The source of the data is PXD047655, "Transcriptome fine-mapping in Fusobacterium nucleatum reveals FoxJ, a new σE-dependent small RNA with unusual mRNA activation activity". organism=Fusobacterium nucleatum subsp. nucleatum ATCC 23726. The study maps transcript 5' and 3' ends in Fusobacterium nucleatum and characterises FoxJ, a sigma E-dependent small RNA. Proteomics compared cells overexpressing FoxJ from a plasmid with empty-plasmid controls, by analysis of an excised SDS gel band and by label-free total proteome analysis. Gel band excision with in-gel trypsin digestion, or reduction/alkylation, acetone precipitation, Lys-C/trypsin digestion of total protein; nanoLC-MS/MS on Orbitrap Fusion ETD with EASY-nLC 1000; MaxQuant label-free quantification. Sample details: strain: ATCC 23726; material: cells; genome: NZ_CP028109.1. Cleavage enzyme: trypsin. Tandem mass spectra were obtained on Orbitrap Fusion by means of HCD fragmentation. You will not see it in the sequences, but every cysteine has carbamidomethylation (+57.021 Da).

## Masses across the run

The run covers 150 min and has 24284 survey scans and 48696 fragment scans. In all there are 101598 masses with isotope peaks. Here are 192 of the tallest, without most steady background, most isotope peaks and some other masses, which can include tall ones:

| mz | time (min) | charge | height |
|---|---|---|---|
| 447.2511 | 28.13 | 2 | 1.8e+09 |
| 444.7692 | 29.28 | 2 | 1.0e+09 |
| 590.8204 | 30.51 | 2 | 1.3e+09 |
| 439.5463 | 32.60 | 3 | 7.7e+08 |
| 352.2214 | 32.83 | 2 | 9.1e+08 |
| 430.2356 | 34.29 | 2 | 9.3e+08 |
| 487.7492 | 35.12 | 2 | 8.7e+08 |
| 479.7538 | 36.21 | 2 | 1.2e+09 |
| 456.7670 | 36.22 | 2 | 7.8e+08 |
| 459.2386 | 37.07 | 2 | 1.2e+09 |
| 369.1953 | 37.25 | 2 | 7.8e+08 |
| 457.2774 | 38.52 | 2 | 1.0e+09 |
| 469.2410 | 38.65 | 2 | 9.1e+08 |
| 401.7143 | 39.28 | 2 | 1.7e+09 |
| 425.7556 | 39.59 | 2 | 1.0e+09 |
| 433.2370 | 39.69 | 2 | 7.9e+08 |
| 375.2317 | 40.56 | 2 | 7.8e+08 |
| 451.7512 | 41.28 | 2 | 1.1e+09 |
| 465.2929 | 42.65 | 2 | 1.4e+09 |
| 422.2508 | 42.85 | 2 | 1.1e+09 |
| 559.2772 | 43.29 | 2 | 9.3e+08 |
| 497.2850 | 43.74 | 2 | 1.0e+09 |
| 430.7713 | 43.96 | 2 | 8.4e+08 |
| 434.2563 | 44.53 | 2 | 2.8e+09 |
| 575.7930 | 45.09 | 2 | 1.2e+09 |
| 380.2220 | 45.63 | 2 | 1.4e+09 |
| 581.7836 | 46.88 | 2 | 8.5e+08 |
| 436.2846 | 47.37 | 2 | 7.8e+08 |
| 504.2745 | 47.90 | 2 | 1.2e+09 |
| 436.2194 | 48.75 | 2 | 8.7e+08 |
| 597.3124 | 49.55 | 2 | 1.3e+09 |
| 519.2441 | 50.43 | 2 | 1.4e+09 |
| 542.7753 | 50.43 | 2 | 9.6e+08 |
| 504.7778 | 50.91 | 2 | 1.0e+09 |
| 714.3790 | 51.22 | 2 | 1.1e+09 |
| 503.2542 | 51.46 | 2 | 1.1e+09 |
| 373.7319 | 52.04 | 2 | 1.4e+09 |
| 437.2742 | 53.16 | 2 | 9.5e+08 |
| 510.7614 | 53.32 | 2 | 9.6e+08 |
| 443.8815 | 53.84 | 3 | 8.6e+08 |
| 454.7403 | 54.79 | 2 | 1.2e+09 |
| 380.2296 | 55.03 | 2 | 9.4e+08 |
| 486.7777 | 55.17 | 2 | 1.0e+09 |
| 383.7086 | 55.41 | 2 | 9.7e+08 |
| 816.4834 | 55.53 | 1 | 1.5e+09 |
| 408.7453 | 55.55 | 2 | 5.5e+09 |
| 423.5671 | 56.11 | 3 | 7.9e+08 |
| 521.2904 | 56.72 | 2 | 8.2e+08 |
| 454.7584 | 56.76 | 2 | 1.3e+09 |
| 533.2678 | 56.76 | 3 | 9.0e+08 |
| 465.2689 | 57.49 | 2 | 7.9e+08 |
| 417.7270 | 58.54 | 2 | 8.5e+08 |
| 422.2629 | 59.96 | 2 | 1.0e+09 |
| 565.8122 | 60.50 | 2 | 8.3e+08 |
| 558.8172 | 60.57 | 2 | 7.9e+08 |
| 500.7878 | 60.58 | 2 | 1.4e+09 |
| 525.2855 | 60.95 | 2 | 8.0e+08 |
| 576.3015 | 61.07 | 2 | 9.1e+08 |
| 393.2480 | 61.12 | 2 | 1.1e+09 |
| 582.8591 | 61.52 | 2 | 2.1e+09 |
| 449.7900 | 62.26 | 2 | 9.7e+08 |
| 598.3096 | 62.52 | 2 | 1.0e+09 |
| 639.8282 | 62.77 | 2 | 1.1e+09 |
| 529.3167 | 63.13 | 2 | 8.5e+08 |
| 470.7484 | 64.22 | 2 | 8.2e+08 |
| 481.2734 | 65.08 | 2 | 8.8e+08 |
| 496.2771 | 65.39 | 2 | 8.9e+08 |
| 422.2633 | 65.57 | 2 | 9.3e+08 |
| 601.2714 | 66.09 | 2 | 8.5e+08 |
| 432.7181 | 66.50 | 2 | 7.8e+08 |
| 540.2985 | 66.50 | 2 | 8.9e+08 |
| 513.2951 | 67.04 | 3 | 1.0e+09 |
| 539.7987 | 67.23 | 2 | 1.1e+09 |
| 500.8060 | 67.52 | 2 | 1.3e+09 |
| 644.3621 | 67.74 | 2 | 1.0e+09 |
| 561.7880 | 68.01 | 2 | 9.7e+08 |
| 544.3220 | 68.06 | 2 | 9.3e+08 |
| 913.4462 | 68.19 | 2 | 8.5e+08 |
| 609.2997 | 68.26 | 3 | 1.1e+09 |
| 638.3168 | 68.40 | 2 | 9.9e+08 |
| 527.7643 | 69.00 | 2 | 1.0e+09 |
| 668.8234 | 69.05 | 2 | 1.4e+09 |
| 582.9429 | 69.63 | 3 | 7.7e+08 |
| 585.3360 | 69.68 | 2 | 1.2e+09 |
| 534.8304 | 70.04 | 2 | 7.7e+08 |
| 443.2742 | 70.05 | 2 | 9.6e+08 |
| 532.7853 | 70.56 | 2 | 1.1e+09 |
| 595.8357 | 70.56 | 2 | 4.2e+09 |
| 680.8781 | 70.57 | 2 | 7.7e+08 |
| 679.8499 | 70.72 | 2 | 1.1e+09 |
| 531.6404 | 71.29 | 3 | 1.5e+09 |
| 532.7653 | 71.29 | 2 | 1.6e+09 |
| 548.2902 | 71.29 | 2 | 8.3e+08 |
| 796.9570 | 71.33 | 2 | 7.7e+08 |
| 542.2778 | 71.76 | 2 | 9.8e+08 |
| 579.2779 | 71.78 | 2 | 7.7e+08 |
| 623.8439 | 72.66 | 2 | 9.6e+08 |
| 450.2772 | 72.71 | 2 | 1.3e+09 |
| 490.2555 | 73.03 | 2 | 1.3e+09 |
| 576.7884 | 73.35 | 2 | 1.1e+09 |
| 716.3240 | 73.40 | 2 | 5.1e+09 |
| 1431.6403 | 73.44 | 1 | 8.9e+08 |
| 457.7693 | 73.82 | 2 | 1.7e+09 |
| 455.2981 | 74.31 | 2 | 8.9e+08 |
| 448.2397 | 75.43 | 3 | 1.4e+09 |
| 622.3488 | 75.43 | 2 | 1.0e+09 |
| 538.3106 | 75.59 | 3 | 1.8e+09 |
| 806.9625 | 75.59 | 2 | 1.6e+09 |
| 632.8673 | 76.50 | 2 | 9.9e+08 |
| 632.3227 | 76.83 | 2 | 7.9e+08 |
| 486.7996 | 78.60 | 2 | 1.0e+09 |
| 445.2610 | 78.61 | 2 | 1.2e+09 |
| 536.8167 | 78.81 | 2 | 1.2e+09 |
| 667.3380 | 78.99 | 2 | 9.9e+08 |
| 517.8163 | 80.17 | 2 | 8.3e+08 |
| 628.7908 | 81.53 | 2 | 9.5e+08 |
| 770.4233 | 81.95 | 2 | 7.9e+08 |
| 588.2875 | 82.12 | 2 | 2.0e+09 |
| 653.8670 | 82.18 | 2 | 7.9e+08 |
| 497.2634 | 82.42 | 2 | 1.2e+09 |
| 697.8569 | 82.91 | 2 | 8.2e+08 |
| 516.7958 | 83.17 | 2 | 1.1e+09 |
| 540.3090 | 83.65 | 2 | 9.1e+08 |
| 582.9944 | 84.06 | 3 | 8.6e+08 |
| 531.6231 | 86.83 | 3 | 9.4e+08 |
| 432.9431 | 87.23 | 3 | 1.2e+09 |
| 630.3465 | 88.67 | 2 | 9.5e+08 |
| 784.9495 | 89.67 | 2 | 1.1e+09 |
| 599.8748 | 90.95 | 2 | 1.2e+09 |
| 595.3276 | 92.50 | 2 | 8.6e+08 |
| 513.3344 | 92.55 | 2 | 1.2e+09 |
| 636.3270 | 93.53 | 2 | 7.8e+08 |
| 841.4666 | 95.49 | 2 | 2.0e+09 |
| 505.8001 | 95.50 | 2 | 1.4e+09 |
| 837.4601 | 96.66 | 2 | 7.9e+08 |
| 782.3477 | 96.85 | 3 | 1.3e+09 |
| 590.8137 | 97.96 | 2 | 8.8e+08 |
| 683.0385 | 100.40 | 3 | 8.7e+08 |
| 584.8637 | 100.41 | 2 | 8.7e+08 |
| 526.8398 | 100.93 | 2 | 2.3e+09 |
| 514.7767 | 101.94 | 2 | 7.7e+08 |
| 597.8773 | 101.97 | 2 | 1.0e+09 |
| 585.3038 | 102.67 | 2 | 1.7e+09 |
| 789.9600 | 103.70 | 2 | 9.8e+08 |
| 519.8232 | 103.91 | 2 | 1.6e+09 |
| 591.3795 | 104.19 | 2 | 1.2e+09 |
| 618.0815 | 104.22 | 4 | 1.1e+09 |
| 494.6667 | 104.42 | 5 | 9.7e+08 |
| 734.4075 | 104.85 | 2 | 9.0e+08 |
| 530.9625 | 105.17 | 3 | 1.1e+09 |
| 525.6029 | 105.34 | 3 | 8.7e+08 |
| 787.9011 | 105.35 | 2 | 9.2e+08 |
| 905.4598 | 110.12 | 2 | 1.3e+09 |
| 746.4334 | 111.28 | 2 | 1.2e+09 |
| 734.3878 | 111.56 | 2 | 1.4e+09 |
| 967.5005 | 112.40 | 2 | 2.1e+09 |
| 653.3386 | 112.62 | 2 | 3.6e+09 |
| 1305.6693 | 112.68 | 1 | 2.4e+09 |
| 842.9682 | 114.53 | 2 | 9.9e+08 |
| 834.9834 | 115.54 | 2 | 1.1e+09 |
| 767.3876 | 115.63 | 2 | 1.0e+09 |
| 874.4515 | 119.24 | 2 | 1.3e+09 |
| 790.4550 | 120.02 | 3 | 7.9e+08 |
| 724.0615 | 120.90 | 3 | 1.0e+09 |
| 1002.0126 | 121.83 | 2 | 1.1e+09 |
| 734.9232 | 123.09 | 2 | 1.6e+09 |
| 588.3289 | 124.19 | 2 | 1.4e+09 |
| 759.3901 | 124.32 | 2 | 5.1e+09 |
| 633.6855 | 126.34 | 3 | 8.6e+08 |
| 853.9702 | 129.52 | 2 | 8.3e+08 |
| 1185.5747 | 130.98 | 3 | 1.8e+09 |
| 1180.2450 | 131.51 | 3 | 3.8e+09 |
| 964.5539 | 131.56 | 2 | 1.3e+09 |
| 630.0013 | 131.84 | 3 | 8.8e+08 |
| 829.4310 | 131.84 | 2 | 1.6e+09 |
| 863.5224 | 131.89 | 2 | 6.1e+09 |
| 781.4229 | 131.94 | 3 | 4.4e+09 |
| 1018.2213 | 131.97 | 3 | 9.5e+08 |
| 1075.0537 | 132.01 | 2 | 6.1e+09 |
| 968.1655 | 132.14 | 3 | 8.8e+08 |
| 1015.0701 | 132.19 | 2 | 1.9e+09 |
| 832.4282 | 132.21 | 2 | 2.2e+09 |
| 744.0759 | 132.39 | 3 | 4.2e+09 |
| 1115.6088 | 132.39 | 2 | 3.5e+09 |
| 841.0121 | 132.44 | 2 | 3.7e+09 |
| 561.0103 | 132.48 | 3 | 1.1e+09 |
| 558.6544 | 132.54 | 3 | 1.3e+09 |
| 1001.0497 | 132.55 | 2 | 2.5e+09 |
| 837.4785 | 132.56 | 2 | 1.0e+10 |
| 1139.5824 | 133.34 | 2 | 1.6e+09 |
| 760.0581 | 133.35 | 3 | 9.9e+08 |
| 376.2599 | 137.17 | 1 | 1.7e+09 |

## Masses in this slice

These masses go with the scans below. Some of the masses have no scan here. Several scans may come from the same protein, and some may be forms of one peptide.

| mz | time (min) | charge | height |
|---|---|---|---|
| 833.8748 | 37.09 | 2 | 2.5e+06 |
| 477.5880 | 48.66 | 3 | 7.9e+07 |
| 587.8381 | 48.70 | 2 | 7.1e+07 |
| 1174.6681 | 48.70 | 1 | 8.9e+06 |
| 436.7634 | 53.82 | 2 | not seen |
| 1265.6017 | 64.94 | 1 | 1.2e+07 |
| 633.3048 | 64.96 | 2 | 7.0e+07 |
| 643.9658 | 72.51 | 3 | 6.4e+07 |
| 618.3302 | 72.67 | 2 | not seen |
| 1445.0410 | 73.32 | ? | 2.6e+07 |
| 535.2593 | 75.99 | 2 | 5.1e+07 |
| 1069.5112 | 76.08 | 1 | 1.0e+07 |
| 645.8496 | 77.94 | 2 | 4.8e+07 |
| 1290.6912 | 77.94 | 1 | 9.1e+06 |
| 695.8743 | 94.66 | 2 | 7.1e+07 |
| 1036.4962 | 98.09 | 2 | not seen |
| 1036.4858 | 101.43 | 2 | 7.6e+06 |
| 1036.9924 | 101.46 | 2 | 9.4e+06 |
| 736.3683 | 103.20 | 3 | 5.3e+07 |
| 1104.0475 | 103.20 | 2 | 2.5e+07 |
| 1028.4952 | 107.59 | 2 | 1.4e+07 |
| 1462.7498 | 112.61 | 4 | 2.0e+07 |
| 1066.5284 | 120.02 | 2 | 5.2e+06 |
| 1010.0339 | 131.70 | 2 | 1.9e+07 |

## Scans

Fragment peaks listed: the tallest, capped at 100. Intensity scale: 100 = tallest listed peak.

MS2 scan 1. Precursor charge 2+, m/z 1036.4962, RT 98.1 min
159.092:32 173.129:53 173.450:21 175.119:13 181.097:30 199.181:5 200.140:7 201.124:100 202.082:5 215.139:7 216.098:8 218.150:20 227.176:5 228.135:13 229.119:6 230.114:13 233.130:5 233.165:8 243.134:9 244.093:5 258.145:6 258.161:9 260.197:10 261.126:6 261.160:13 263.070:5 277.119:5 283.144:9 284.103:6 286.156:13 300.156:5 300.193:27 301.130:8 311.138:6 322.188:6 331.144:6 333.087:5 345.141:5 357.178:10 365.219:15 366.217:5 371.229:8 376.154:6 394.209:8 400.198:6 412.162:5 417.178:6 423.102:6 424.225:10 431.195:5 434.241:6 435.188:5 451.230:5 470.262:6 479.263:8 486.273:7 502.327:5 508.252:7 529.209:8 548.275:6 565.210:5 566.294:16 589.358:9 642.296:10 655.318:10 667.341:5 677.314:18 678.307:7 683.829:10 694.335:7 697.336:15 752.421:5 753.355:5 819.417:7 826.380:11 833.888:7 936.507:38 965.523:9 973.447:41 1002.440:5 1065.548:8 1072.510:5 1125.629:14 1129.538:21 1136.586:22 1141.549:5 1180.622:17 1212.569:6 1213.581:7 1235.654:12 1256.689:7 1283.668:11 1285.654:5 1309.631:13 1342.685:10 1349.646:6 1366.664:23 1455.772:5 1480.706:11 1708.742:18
Peak annotations:
- y2, 260.197
- y4, 502.327
- y5, 589.358
- y6, 752.421
- y8, 936.507
- y9, 1065.548
- y10, 1136.586
- y11, 1235.654
- b3, 331.144
- y3-H2O, 371.229
Best candidate: LGCDMLM(ox)VAEPSYSLELK
Estimated confidence: more likely than not
Alternative assignments: LGCDM(ox)LMVAEPSYSLELK [less likely]
The peaks do not settle the modification site.
Source protein: ABC transporter, solute-binding protein (HMPREF0397_0121, D5RA86)

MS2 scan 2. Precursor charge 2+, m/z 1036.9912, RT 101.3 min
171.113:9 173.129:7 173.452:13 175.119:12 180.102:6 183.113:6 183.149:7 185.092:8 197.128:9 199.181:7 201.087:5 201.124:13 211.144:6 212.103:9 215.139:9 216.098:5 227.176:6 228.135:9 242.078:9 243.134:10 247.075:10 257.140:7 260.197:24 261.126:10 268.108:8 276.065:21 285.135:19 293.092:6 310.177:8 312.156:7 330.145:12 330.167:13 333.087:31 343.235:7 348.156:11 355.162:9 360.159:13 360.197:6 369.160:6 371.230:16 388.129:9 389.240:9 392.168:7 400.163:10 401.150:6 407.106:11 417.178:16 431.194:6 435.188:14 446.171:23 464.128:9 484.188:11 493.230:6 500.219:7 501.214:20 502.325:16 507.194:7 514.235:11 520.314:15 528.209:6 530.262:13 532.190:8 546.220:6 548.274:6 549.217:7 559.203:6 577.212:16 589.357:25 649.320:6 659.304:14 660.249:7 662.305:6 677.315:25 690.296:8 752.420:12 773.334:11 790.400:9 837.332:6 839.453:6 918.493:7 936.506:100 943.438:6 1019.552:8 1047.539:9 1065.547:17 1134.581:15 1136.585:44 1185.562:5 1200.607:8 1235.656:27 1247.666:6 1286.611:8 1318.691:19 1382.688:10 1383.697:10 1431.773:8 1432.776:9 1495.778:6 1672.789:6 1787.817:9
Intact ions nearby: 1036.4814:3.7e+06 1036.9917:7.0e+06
Peak annotations:
- y2, 260.197
- y3, 389.240
- y4, 502.325
- y5, 589.357
- y6, 752.420
- y7, 839.453
- y8, 936.506
- y9, 1065.547
- y10, 1136.585
- y11, 1235.656
- y12, 1382.688
- y13, 1495.778
- b2, 171.113
- b4, 446.171
- b5, 577.212
- b6, 690.296
- b7, 837.332
- y3-H2O, 371.230
- y8-H2O, 918.493
- y9-H2O, 1047.539
- y12-CH4SO, 1318.691
- y13-CH4SO, 1431.773
- b5-H2O, 559.203
- b7-CH4SO, 773.334
- b9-CH4SO, 943.438
- a5, 549.217
- a6, 662.305
- SLE-H2O internal, 312.156
- PSY-H2O internal, 330.145
- SLE internal, 330.167
- GCD internal, 333.087
- PSY internal, 348.156
- DML internal, 360.159
- LM(ox)V internal, 360.197
- MLM(ox) internal, 392.168
- CDM internal, 407.106
- PSYS internal, 435.188
- GCDM internal, 464.128
- YSLE internal, 493.230
- DMLM(ox) internal, 507.194
- PSYSL internal, 548.274
- PSYSLE internal, 677.315
- y12 isotope, 1383.697
- y13-CH4SO isotope, 1432.776
Best candidate: LGCDMLM(ox)VAEPSYSLELK at M+1
Estimated confidence: almost certain
Alternative assignments: n/a
Source protein: ABC transporter, solute-binding protein (HMPREF0397_0121, D5RA86)

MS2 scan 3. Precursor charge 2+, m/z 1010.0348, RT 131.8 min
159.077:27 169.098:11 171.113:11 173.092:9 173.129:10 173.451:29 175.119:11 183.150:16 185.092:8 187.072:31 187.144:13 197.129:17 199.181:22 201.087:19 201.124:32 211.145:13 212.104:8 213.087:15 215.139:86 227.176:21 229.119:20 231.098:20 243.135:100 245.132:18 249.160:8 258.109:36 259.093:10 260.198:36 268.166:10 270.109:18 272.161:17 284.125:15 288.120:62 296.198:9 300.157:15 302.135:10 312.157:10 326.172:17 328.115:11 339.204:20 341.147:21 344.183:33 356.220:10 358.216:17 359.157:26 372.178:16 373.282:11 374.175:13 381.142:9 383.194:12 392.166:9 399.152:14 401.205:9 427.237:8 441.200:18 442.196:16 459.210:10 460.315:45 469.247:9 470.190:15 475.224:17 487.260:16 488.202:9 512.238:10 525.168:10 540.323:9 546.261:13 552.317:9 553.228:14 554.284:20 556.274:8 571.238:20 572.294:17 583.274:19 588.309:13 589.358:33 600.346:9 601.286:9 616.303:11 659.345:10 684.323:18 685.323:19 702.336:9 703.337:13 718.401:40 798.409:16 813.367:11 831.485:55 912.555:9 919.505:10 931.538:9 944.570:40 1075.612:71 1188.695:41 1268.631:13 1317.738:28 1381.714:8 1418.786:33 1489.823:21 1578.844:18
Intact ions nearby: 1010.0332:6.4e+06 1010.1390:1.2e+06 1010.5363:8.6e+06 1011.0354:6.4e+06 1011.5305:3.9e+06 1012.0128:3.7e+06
Peak annotations:
- y2, 260.198
- y3, 373.282
- y4, 460.315
- y5, 589.358
- y6, 718.401
- y7, 831.485
- y8, 944.570
- y9, 1075.612
- y10, 1188.695
- y11, 1317.738
- y12, 1418.786
- y13, 1489.823
- b2, 243.135
- b3, 344.183
- b4, 401.205
- b6, 601.286
- b7, 702.336
- b3-H2O, 326.172
- b4-H2O, 383.194
- b5-H2O, 512.238
- b6-H2O, 583.274
- b7-H2O, 684.323
- b8-H2O, 813.367
- a2, 215.139
- TG internal, 159.077
- AT internal, 173.092
- SI-CO internal, 173.129
- GE internal, 187.072
- IL-CO internal, 199.181
- EA internal, 201.087
- SI internal, 201.124
- ET-H2O internal, 213.087
- IL internal, 227.176
- ET internal, 231.098
- IM internal, 245.132
- GEA internal, 258.109
- EE internal, 259.093
- ETG-H2O internal, 270.109
- EAT-H2O internal, 284.125
- ETG internal, 288.120
- EAT internal, 302.135
- ILE internal, 356.220
- IMI internal, 358.216
- TGEA internal, 359.157
- LEE internal, 372.178
- EIM internal, 374.175
- LEES internal, 459.210
- TEIM internal, 475.224
- EIMI internal, 487.260
Best candidate: LETGEATEIMILEESILK
Estimated confidence: almost certain
Alternative assignments: n/a
Source protein: ABC transporter, solute-binding protein (HMPREF0397_0121, D5RA86)

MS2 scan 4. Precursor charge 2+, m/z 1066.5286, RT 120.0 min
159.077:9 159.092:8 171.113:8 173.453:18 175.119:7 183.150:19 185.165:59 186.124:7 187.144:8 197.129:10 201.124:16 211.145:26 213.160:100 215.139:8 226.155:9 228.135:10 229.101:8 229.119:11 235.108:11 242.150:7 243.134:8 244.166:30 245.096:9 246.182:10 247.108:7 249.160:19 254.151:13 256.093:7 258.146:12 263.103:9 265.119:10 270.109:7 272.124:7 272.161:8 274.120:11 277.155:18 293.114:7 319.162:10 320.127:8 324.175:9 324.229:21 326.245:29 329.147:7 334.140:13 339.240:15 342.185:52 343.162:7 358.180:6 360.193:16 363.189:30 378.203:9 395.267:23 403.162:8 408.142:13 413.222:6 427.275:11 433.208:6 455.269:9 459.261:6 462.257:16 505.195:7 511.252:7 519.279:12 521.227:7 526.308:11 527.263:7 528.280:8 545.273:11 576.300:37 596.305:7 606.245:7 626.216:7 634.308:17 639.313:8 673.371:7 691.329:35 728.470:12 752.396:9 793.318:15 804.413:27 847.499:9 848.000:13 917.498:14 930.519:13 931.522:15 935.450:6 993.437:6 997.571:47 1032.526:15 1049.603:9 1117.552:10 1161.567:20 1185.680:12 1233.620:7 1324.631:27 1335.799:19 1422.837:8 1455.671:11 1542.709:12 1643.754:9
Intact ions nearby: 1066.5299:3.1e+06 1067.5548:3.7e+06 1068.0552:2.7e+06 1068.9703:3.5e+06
Peak annotations:
- y3, 363.189
- y4, 462.257
- y5, 576.300
- y6, 691.329
- y7, 804.413
- y8, 917.498
- y9, 1032.526
- y10, 1161.567
- y11, 1324.631
- y12, 1455.671
- y13, 1542.709
- y14, 1643.754
- b2, 213.160
- b3, 326.245
- y2-H2O, 258.146
- a2, 185.165
- TSM internal, 320.127
- DNV internal, 329.147
- IDN internal, 343.162
- IYT-H2O internal, 360.193
- IYT internal, 378.203
- YED internal, 408.142
- YEDI internal, 521.227
Best candidate: IVIYTSMYEDIIDNVSEK
Estimated confidence: almost certain
Alternative assignments: n/a
Source protein: ABC transporter, solute-binding protein (HMPREF0397_0121, D5RA86)

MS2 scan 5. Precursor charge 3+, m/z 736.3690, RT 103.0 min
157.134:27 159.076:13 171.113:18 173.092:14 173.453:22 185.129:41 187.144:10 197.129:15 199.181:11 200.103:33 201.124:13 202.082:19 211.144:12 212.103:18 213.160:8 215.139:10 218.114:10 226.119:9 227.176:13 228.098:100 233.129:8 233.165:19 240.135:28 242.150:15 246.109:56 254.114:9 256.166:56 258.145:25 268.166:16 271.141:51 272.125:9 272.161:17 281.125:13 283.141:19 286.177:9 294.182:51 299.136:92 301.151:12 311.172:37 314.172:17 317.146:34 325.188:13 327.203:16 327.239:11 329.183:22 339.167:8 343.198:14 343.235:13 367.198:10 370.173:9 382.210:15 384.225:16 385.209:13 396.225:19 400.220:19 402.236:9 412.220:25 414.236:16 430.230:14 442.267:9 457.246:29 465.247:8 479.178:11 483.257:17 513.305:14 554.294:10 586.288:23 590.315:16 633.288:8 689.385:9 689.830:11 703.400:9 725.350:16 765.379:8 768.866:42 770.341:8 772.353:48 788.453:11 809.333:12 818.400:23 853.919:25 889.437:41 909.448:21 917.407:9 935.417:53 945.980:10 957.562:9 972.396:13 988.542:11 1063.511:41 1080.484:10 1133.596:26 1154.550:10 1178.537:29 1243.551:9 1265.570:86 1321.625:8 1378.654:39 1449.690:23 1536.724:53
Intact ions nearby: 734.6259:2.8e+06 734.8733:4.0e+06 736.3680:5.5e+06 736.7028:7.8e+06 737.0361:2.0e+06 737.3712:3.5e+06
Peak annotations:
- y2, 294.182
- y3, 457.246
- y4, 586.288
- y6, 772.353
- y7, 935.417
- y8, 1063.511
- y9, 1178.537
- y10, 1265.570
- y10++, 633.288
- y11, 1378.654
- y11++, 689.830
- y12, 1449.690
- y12++, 725.350
- y13, 1536.724
- y13++, 768.866
- y14++, 818.400
- y15++, 853.919
- y16++, 889.437
- y17++, 945.980
- b3, 246.109
- b4, 317.146
- b5, 430.230
- y7-H2O, 917.407
- b3-H2O, 228.098
- b4-H2O, 299.136
- b5-H2O, 412.220
- b6-H2O, 483.257
- b7-H2O, 554.294
- a3, 218.114
- a5, 402.236
- AL-CO internal, 157.134
- GT internal, 159.076
- AV internal, 171.113
- TA internal, 173.092
- AL internal, 185.129
- LS internal, 201.124
- AVS-H2O internal, 240.135
- AAV internal, 242.150
- ALA internal, 256.166
- AVS internal, 258.145
- TAL-H2O internal, 268.166
- SAL internal, 272.161
- TAL internal, 286.177
- ALAA internal, 327.203
- AAVS internal, 329.183
- GTAL internal, 343.198
- YGEE internal, 479.178
Best candidate: SGTALAAVSALSDKYGEEYFK
Estimated confidence: almost certain
Alternative assignments: n/a
Source protein: ABC transporter, solute-binding protein (HMPREF0397_0121, D5RA86)

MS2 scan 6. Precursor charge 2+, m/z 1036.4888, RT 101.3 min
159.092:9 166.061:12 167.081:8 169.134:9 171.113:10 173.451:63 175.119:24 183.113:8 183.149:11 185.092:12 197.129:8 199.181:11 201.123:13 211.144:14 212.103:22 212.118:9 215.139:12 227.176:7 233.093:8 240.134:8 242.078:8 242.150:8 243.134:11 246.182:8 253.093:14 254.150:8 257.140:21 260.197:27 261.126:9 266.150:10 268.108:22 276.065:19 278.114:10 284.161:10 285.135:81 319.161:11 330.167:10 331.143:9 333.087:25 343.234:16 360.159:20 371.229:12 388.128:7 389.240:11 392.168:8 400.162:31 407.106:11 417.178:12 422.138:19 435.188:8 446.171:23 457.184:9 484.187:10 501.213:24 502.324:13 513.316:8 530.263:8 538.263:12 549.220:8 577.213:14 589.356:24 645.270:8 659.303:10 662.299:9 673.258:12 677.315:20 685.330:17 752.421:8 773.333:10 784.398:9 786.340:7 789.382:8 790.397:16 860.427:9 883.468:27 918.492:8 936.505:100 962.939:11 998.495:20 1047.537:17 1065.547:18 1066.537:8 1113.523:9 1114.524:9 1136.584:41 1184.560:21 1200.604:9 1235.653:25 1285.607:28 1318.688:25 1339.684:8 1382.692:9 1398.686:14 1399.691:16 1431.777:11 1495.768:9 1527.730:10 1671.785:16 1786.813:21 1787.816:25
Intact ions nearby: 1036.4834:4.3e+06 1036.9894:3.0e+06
Peak annotations:
- y2, 260.197
- y3, 389.240
- y4, 502.324
- y5, 589.356
- y6, 752.421
- y8, 936.505
- y9, 1065.547
- y10, 1136.584
- y11, 1235.653
- y12, 1382.692
- y13, 1495.768
- b2, 171.113
- b3, 331.143
- b4, 446.171
- b5, 577.213
- y3-H2O, 371.229
- y8-H2O, 918.492
- y9-H2O, 1047.537
- y12-CH4SO, 1318.688
- y13-CH4SO, 1431.777
- b7-CH4SO, 773.333
- a5, 549.220
- SLE internal, 330.167
- GCD internal, 333.087
- DML internal, 360.159
- MLM(ox) internal, 392.168
- CDM internal, 407.106
- PSYS internal, 435.188
- PSYSLE internal, 677.315
Best candidate: LGCDMLM(ox)VAEPSYSLELK
Estimated confidence: almost certain
Alternative assignments: n/a
Source protein: ABC transporter, solute-binding protein (HMPREF0397_0121, D5RA86)

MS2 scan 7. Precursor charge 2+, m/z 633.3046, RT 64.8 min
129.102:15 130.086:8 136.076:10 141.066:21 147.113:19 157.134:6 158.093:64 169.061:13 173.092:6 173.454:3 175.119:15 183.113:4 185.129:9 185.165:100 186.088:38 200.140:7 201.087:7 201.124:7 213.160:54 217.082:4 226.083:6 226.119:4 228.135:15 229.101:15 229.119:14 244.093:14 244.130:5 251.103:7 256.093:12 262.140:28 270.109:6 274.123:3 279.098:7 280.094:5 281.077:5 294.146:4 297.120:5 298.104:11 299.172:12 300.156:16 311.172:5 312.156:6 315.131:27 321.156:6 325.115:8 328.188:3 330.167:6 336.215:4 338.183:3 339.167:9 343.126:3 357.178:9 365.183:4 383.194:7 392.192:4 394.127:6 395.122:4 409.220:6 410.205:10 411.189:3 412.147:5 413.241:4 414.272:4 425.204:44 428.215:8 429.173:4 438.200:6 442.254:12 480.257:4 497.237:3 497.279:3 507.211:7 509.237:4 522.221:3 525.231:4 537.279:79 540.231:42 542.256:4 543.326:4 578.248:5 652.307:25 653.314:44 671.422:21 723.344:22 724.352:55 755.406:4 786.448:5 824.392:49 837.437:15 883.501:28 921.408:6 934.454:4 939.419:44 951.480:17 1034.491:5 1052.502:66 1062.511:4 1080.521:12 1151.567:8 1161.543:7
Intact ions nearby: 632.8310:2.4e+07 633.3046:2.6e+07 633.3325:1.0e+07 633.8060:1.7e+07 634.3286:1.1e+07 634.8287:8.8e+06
Peak annotations:
- y1, 147.113
- y2, 262.140
- y3, 425.204
- y4, 540.231
- y5, 653.314
- y6, 724.352
- y7, 837.437
- y8, 951.480
- y9, 1080.521
- y10, 1151.567
- b2, 186.088
- b3, 315.131
- b4, 429.173
- b5, 542.256
- y1-H2O, 129.102
- y1-NH3, 130.086
- y2-H2O, 244.130
- y4-H2O, 522.221
- y8-NH3, 934.454
- y9-H2O, 1062.511
- b2-NH3, 169.061
- b3-H2O, 297.120
- b3-NH3, 298.104
- b4-NH3, 412.147
- b5-NH3, 525.231
- a2, 158.093
- NLA internal, 299.172
- ALD internal, 300.156
- ENL-H2O internal, 339.167
- ENL internal, 357.178
- DYD internal, 394.127
- LALD internal, 413.241
- AENL internal, 428.215
- LDYD internal, 507.211
- imm. Y, 136.076
Best candidate: NAENLALDYDK
Estimated confidence: almost certain
Alternative assignments: n/a
Source protein: ABC transporter, solute-binding protein (HMPREF0397_0121, D5RA86)

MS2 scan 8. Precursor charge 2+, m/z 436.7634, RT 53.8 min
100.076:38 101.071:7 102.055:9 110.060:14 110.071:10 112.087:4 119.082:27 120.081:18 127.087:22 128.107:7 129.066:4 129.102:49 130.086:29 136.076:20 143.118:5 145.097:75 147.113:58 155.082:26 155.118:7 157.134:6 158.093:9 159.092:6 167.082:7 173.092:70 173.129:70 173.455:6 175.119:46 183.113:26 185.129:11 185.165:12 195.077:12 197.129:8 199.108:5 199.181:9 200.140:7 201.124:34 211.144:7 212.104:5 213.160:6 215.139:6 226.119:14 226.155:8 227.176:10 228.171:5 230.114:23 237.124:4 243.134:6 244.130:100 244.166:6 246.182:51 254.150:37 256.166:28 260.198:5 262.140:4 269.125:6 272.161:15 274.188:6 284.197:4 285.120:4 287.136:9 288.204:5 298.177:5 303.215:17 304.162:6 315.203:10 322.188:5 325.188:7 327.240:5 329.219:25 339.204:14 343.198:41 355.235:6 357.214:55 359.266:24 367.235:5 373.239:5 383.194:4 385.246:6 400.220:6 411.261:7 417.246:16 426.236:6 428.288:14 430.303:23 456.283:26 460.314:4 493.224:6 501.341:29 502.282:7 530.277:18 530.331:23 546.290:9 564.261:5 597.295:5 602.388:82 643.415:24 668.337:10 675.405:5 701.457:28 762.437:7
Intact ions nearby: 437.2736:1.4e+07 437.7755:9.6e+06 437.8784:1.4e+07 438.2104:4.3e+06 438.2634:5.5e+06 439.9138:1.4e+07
Peak annotations:
- y1, 175.119
- y2, 304.162
- y3, 417.246
- y4, 530.331
- y5, 643.415
- b2, 230.114
- b3, 343.198
- b4, 456.283
- y1-NH3, 158.093
- y2-NH3, 287.136
- y3-NH3, 400.220
- b2-H2O, 212.104
- b3-H2O, 325.188
- a3, 315.203
- a4, 428.288
- imm. Q, 101.071
- imm. E, 102.055
- imm. R-NH3, 112.087
Best candidate: TQIIIER
Estimated confidence: highly likely
Alternative assignments: n/a
Source protein: phosphoserine phosphatase (HMPREF0397_1567, D5RED2)

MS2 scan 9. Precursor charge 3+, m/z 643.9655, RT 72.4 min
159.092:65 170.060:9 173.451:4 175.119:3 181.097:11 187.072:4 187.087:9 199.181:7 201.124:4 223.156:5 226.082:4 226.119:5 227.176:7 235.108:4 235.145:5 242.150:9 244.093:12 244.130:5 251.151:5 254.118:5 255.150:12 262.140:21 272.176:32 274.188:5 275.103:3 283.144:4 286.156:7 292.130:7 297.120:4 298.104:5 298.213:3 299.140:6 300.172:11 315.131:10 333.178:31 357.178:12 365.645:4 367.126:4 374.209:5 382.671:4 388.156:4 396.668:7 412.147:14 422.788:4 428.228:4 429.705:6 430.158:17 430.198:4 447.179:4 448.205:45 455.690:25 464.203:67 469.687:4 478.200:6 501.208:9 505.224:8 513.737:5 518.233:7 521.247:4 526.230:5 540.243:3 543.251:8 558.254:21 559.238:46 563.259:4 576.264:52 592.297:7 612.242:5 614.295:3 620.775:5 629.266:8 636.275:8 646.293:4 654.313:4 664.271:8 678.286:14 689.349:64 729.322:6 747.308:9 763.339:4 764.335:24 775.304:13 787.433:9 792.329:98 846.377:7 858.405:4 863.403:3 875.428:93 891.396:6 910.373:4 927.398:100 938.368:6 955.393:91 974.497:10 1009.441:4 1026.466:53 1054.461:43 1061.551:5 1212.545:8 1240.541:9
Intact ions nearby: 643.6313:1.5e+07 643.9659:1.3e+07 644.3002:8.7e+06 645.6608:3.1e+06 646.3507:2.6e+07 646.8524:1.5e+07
Peak annotations: no ion series assigned
Best candidate: unknown
Part of the spectrum fits: YQDRDNYVWIQDADK (3+, m/z 643.63): y2 262.140, b2 292.130, y3 333.178, y4 448.205, b4 563.259, y5 576.264, b5 678.286, y6 689.349, b6 792.329, y7 875.428, b7 955.393, y8 974.497, b8 1054.461, b9 1240.541

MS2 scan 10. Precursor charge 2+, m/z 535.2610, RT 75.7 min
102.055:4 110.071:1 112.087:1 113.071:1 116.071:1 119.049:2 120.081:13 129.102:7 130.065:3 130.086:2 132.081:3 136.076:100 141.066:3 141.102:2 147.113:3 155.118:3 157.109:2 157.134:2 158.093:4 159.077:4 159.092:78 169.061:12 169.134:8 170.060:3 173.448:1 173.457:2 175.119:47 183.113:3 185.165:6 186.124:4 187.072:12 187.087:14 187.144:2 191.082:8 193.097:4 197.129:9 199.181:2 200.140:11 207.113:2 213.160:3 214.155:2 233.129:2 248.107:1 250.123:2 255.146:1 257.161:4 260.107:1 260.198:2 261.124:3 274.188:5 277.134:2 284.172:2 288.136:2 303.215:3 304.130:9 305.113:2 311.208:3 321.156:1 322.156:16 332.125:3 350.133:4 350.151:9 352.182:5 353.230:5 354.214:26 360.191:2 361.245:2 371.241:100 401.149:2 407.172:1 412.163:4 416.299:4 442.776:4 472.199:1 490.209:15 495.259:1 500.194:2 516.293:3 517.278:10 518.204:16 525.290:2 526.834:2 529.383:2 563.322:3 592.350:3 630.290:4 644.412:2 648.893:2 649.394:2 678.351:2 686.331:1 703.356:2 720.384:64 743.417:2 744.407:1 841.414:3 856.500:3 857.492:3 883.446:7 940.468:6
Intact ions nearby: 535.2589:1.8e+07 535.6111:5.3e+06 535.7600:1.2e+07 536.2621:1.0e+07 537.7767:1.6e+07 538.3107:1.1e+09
Peak annotations:
- y1, 175.119
- y2, 274.188
- y3, 371.241
- y5, 720.384
- y6, 883.446
- y7, 940.468
- b2, 187.072
- b3, 350.133
- y1-H2O, 157.109
- y1-NH3, 158.093
- y2-NH3, 257.161
- y3-H2O, 353.230
- y3-NH3, 354.214
- y4-H2O, 516.293
- y4-NH3, 517.278
- y5-NH3, 703.356
- y5-NH3++, 352.182
- b2-H2O, 169.061
- b3-H2O, 332.125
- b4-H2O, 518.204
- a1, 102.055
- a2, 159.077
- PV-CO internal, 169.134
- PV internal, 197.129
- YP-CO internal, 233.129
- YP internal, 261.124
- YW-CO internal, 322.156
- YW internal, 350.151
- YPV internal, 360.191
- GYW internal, 407.172
- imm. R-NH3, 112.087
- imm. Y, 136.076
- imm. W, 159.092
Best candidate: EGYWYPVR
Estimated confidence: almost certain
Alternative assignments: n/a
Source protein: ABC transporter, solute-binding protein (HMPREF0397_0121, D5RA86)

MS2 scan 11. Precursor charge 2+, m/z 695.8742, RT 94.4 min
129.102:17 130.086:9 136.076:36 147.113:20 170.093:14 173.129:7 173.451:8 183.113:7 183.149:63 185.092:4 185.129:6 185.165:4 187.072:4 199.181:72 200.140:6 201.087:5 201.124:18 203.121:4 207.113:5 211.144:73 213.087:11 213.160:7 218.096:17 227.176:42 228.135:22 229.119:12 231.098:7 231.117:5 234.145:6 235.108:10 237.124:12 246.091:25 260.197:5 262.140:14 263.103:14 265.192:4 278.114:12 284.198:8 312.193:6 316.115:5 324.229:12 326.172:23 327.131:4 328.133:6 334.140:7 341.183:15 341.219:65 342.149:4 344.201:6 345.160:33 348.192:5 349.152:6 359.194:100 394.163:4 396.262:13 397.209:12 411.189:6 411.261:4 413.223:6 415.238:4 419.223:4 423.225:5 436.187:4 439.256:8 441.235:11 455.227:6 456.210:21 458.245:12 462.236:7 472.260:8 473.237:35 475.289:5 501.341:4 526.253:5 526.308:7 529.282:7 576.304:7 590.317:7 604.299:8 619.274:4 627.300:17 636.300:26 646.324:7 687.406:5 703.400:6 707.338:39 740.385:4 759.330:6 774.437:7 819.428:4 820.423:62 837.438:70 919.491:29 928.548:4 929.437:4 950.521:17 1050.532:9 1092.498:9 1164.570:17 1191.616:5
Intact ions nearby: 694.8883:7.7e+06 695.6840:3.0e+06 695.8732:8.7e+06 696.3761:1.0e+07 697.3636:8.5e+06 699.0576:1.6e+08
Peak annotations:
- y1, 147.113
- y2, 262.140
- y3, 359.194
- y4, 473.237
- y5, 636.300
- y6, 707.338
- y7, 820.423
- y8, 919.491
- y9, 1050.532
- y10, 1164.570
- b2, 227.176
- b3, 341.219
- b4, 472.260
- y1-H2O, 129.102
- y1-NH3, 130.086
- y3-H2O, 341.183
- y4-H2O, 455.227
- y4-NH3, 456.210
- y5-NH3, 619.274
- a2, 199.181
- PD-CO internal, 185.092
- LA internal, 185.129
- VL-CO internal, 185.165
- LN-CO internal, 200.140
- MV-CO internal, 203.121
- AY-CO internal, 207.113
- PD internal, 213.087
- VL internal, 213.160
- NM-CO internal, 218.096
- LN internal, 228.135
- MV internal, 231.117
- AY internal, 235.108
- NM internal, 246.091
- YN internal, 278.114
- VLA internal, 284.198
- NPD internal, 327.131
- MVL internal, 344.201
- NMV internal, 345.160
- LAY internal, 348.192
- AYN internal, 349.152
- MVLA internal, 415.238
- LNMV internal, 458.245
- LAYN internal, 462.236
- imm. Y, 136.076
Best candidate: LLNMVLAYNPDK
Estimated confidence: almost certain
Alternative assignments: n/a
Source protein: ABC transporter, solute-binding protein (HMPREF0397_0121, D5RA86)
Probable co-eluting peptide: IDPIIPITEYSK (2+, m/z 694.89): b2 229.119, y2 234.145, b3 326.172, y3 397.209, b4 439.256, y4 526.253, y5 627.300, y6 740.385, y7 837.438, y8 950.521

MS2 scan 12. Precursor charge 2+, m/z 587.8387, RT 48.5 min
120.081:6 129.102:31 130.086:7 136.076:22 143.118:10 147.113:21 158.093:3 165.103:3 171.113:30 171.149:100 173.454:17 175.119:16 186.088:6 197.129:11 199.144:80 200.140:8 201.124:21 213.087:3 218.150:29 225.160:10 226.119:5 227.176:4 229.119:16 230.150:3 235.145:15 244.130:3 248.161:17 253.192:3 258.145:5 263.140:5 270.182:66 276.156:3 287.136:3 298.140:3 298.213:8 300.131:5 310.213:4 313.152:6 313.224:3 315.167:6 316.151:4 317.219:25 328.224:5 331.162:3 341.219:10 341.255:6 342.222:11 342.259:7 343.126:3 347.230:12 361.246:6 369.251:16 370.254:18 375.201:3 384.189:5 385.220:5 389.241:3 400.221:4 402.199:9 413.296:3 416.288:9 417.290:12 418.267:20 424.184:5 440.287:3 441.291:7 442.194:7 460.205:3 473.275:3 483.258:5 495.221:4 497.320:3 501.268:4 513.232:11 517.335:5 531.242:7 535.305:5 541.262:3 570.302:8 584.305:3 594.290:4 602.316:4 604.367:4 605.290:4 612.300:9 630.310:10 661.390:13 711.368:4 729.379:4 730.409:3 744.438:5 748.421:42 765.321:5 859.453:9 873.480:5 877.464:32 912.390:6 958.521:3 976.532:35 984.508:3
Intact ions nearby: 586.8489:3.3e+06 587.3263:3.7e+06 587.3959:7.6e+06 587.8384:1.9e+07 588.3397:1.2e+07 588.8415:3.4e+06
Peak annotations:
- y1, 147.113
- y2, 248.161
- y3, 347.230
- y4, 418.267
- y5, 517.335
- y6, 604.367
- y7, 661.390
- y8, 748.421
- y9, 877.464
- y10, 976.532
- b2, 199.144
- b3, 298.213
- y1-H2O, 129.102
- y1-NH3, 130.086
- y2-H2O, 230.150
- y8-H2O, 730.409
- y9-H2O, 859.453
- y10-H2O, 958.521
- a2, 171.149
- GSV-H2O internal, 226.119
- GSV internal, 244.130
- SVA internal, 258.145
- VAV internal, 270.182
- VES-H2O internal, 298.140
- GSVA internal, 315.167
- VES internal, 316.151
- SGSV internal, 331.162
Best candidate: VVVESGSVAVTK
Estimated confidence: almost certain
Alternative assignments: n/a
Source protein: ABC transporter, solute-binding protein (HMPREF0397_0121, D5RA86)

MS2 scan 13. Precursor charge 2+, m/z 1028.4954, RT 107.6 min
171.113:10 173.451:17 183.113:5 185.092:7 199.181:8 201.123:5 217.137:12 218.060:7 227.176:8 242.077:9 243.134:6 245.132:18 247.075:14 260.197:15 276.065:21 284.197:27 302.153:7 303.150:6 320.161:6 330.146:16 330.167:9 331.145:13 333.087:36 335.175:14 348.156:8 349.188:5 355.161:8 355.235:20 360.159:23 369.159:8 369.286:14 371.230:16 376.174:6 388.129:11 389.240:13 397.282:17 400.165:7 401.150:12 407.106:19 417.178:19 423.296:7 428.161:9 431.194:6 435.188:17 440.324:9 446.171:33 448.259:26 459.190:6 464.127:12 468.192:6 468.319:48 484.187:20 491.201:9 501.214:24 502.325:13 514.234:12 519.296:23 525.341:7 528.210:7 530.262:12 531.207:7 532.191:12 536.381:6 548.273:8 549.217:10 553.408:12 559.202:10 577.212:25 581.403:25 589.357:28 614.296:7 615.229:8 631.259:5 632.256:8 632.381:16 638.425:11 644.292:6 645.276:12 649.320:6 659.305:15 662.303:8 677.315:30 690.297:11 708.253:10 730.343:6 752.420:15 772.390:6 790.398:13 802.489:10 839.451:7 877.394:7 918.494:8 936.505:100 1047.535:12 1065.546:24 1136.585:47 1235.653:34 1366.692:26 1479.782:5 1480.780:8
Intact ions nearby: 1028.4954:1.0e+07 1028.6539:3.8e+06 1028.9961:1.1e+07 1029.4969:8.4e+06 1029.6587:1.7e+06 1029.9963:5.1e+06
Relative to scan 6, the neutral mass is about 15.99 Da lighter. Recurring here: scan 6's y3, y4, y5, y6, y8, y9, y10 and y11. Shifted by that mass: that scan's y12 to 1366.692, y13 to 1479.782.
Peak annotations:
- y2, 260.197
- y3, 389.240
- y4, 502.325
- y5, 589.357
- y6, 752.420
- y7, 839.451
- y8, 936.505
- y9, 1065.546
- y10, 1136.585
- y11, 1235.653
- y12, 1366.692
- y13, 1479.782
- b2, 171.113
- b3, 331.145
- b4, 446.171
- b5, 577.212
- b6, 690.297
- y3-H2O, 371.230
- y8-H2O, 918.494
- y9-H2O, 1047.535
- b4-H2O, 428.161
- b5-H2O, 559.202
- a3, 303.150
- a5, 549.217
- a6, 662.303
- MVA internal, 302.153
- PSY-H2O internal, 330.146
- SLE internal, 330.167
- GCD internal, 333.087
- PSY internal, 348.156
- DML internal, 360.159
- MLM internal, 376.174
- CDM internal, 407.106
- MVAE internal, 431.194
- PSYS internal, 435.188
- GCDM internal, 464.127
- DMLM internal, 491.201
- PSYSL internal, 548.273
- PSYSLE internal, 677.315
- y13 isotope, 1480.780
Best candidate: LGCDMLMVAEPSYSLELK
Estimated confidence: almost certain
Alternative assignments: n/a
Source protein: ABC transporter, solute-binding protein (HMPREF0397_0121, D5RA86)

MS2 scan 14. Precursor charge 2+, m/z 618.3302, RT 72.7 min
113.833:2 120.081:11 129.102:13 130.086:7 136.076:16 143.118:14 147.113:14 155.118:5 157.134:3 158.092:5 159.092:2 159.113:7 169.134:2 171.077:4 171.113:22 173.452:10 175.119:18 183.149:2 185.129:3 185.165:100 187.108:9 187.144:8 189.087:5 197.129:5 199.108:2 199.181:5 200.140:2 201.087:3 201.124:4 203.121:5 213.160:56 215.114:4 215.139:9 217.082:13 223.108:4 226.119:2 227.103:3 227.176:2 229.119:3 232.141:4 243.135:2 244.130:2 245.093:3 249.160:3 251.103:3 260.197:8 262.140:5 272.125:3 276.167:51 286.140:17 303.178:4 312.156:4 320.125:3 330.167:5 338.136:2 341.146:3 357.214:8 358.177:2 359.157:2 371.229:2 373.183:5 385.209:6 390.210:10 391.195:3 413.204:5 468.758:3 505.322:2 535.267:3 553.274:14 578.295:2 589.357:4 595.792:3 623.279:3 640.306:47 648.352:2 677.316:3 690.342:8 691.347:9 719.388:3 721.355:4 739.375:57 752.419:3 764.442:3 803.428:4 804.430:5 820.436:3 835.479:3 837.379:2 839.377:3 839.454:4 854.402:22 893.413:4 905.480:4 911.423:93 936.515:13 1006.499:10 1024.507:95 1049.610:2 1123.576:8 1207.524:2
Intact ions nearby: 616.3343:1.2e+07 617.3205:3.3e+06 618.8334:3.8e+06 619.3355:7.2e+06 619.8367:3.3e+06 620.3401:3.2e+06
Compared with scan 13, the neutral mass is about 820.33 Da lighter. The peaks in common include scan 13's y2, y5, y6, y7 and y8.
Peak annotations:
- y1, 147.113
- y2, 260.197
- y5, 589.357
- y6, 752.419
- y7, 839.454
- y8, 936.515
- y8++, 468.758
- b2, 171.113
- y1-H2O, 129.102
- y1-NH3, 130.086
- y3-H2O, 371.229
- a2, 143.118
- imm. Y, 136.076
Best candidate: VAEPSYSLELK
Estimated confidence: highly likely
Alternative assignments: n/a
Source protein: ABC transporter, solute-binding protein (HMPREF0397_0121, D5RA86)

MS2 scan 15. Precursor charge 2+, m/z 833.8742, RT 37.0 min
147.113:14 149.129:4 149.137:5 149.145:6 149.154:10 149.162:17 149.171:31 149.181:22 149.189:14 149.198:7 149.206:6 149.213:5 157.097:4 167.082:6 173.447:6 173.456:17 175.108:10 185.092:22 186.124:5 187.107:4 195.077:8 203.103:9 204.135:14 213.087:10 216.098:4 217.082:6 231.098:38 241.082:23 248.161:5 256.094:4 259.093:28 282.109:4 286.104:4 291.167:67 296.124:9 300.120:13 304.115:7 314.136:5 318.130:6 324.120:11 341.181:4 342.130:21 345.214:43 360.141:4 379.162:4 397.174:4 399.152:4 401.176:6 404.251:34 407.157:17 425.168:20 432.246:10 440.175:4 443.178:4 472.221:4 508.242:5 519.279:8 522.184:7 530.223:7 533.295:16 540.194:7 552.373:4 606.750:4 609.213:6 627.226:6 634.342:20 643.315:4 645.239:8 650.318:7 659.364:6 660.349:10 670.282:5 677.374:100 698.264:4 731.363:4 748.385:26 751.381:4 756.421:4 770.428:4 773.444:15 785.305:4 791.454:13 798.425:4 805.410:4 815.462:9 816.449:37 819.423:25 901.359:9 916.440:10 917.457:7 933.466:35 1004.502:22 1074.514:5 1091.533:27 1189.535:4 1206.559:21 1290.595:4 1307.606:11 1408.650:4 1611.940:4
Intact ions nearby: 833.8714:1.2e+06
Peak annotations:
- y1, 147.113
- y2, 204.135
- y3, 291.167
- y4, 404.251
- y5, 533.295
- y6, 634.342
- y7, 748.385
- y8, 819.423
- y9, 933.466
- y10, 1004.502
- y11, 1091.533
- y12, 1206.559
- y13, 1307.606
- y14, 1408.650
- b2, 259.093
- b3, 360.141
- y2-H2O, 186.124
- y2-NH3, 187.107
- y7-NH3, 731.363
- y9-NH3, 916.440
- y11-NH3, 1074.514
- y12-NH3, 1189.535
- b2-H2O, 241.082
- b3-H2O, 342.130
- b4-H2O, 443.178
- b6-H2O, 645.239
- b9-H2O, 901.359
- a2, 231.098
- TT-CO internal, 175.108
- TT-H2O internal, 185.092
- TT internal, 203.103
- NT internal, 216.098
- TD internal, 217.082
- TDS-H2O internal, 286.104
- TTD-H2O internal, 300.120
- TDS internal, 304.115
- TTD internal, 318.130
- NANT internal, 401.176
Best candidate: EETTDSANANTEISGK
Estimated confidence: almost certain
Alternative assignments: n/a
Source protein: ABC transporter, solute-binding protein (HMPREF0397_0121, D5RA86)

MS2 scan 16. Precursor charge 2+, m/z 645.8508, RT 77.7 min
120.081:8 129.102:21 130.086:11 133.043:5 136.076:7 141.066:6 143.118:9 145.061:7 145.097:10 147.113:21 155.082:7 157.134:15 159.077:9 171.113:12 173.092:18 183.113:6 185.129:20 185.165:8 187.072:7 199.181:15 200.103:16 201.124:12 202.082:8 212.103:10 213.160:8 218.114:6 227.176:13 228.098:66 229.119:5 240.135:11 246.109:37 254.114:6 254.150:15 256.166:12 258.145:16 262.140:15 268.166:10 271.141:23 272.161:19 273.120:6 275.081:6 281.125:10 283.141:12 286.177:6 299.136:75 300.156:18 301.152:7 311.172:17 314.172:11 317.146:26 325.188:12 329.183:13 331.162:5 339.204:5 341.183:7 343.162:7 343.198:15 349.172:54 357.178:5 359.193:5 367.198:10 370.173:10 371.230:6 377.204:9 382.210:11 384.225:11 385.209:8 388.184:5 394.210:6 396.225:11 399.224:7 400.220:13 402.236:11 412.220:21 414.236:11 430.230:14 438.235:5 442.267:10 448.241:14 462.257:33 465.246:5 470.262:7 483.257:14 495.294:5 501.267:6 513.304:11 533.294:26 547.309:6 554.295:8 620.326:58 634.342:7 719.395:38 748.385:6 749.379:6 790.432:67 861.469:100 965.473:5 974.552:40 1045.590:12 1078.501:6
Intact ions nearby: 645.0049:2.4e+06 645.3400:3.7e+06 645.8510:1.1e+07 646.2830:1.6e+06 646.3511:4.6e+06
Against scan 5, this peptide measures about 916.40 Da lighter. Recurring here: that scan's b3, b4 and b5. Moved by the same mass: that scan's y8 to 147.113 (y1 here), y9 to 262.140 (y2 here), y10 to 349.172 (y3 here), y11 to 462.257 (y4 here), y12 to 533.294 (y5 here).
Peak annotations:
- y1, 147.113
- y2, 262.140
- y3, 349.172
- y4, 462.257
- y5, 533.294
- y6, 620.326
- y7, 719.395
- y8, 790.432
- y9, 861.469
- y10, 974.552
- y11, 1045.590
- b2, 145.061
- b3, 246.109
- b4, 317.146
- b5, 430.230
- b6, 501.267
- y1-H2O, 129.102
- y1-NH3, 130.086
- y3-H2O, 331.162
- b3-H2O, 228.098
- b4-H2O, 299.136
- b5-H2O, 412.220
- b6-H2O, 483.257
- b7-H2O, 554.295
- a3, 218.114
- a5, 402.236
- GT-H2O internal, 141.066
- AV-CO internal, 143.118
- TA-CO internal, 145.097
- TA-H2O internal, 155.082
- AL-CO internal, 157.134
- GT internal, 159.077
- AV internal, 171.113
- TA internal, 173.092
- LS-H2O internal, 183.113
- AL internal, 185.129
- LS internal, 201.124
- AVS-H2O internal, 240.135
- SAL-H2O internal, 254.150
- ALA internal, 256.166
- AVS internal, 258.145
- TAL-H2O internal, 268.166
- SAL internal, 272.161
- TAL internal, 286.177
- AAVS internal, 329.183
- GTAL internal, 343.198
- SALS internal, 359.193
- VSAL internal, 371.230
Best candidate: SGTALAAVSALSDK
Estimated confidence: almost certain
Alternative assignments: n/a
Source protein: ABC transporter, solute-binding protein (HMPREF0397_0121, D5RA86)

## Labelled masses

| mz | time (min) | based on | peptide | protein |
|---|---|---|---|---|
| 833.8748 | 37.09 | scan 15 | EETTDSANANTEISGK | ABC transporter, solute-binding protein (D5RA86) |
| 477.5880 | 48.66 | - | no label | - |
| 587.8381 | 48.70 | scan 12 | VVVESGSVAVTK | ABC transporter, solute-binding protein (D5RA86) |
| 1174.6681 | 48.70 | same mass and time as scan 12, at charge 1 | VVVESGSVAVTK | ABC transporter, solute-binding protein (D5RA86) |
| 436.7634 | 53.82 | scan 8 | TQIIIER | phosphoserine phosphatase (D5RED2) |
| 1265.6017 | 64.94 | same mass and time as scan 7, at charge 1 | NAENLALDYDK | ABC transporter, solute-binding protein (D5RA86) |
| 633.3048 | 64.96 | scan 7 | NAENLALDYDK | ABC transporter, solute-binding protein (D5RA86) |
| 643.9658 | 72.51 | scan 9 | no label | - |
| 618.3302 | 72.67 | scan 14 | VAEPSYSLELK | ABC transporter, solute-binding protein (D5RA86) |
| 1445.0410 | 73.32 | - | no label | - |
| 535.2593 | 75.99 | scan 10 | EGYWYPVR | ABC transporter, solute-binding protein (D5RA86) |
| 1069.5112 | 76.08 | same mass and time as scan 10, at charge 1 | EGYWYPVR | ABC transporter, solute-binding protein (D5RA86) |
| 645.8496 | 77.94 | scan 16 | SGTALAAVSALSDK | ABC transporter, solute-binding protein (D5RA86) |
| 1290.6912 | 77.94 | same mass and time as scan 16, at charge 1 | SGTALAAVSALSDK | ABC transporter, solute-binding protein (D5RA86) |
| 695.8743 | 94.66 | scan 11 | LLNMVLAYNPDK | ABC transporter, solute-binding protein (D5RA86) |
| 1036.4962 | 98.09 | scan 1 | LGCDMLM(ox)VAEPSYSLELK (site uncertain) | ABC transporter, solute-binding protein (D5RA86) |
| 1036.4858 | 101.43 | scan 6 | LGCDMLM(ox)VAEPSYSLELK | ABC transporter, solute-binding protein (D5RA86) |
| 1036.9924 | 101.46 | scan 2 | LGCDMLM(ox)VAEPSYSLELK at M+1 | ABC transporter, solute-binding protein (D5RA86) |
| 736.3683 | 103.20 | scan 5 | SGTALAAVSALSDKYGEEYFK | ABC transporter, solute-binding protein (D5RA86) |
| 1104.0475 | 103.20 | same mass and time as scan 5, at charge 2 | SGTALAAVSALSDKYGEEYFK | ABC transporter, solute-binding protein (D5RA86) |
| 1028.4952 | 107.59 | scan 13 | LGCDMLMVAEPSYSLELK | ABC transporter, solute-binding protein (D5RA86) |
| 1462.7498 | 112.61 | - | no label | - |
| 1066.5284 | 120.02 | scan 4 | IVIYTSMYEDIIDNVSEK | ABC transporter, solute-binding protein (D5RA86) |
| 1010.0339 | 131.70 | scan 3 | LETGEATEIMILEESILK | ABC transporter, solute-binding protein (D5RA86) |

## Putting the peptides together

- Scans 1, 2, 3, 4, 5, 6, 7, 10, 11, 12, 13, 14, 15 and 16: 11 peptides of ABC transporter, solute-binding protein (HMPREF0397_0121, D5RA86). These scans cover residues 27-60, 93-110, 122-152, 183-203 and 210-239 of its 352 residues.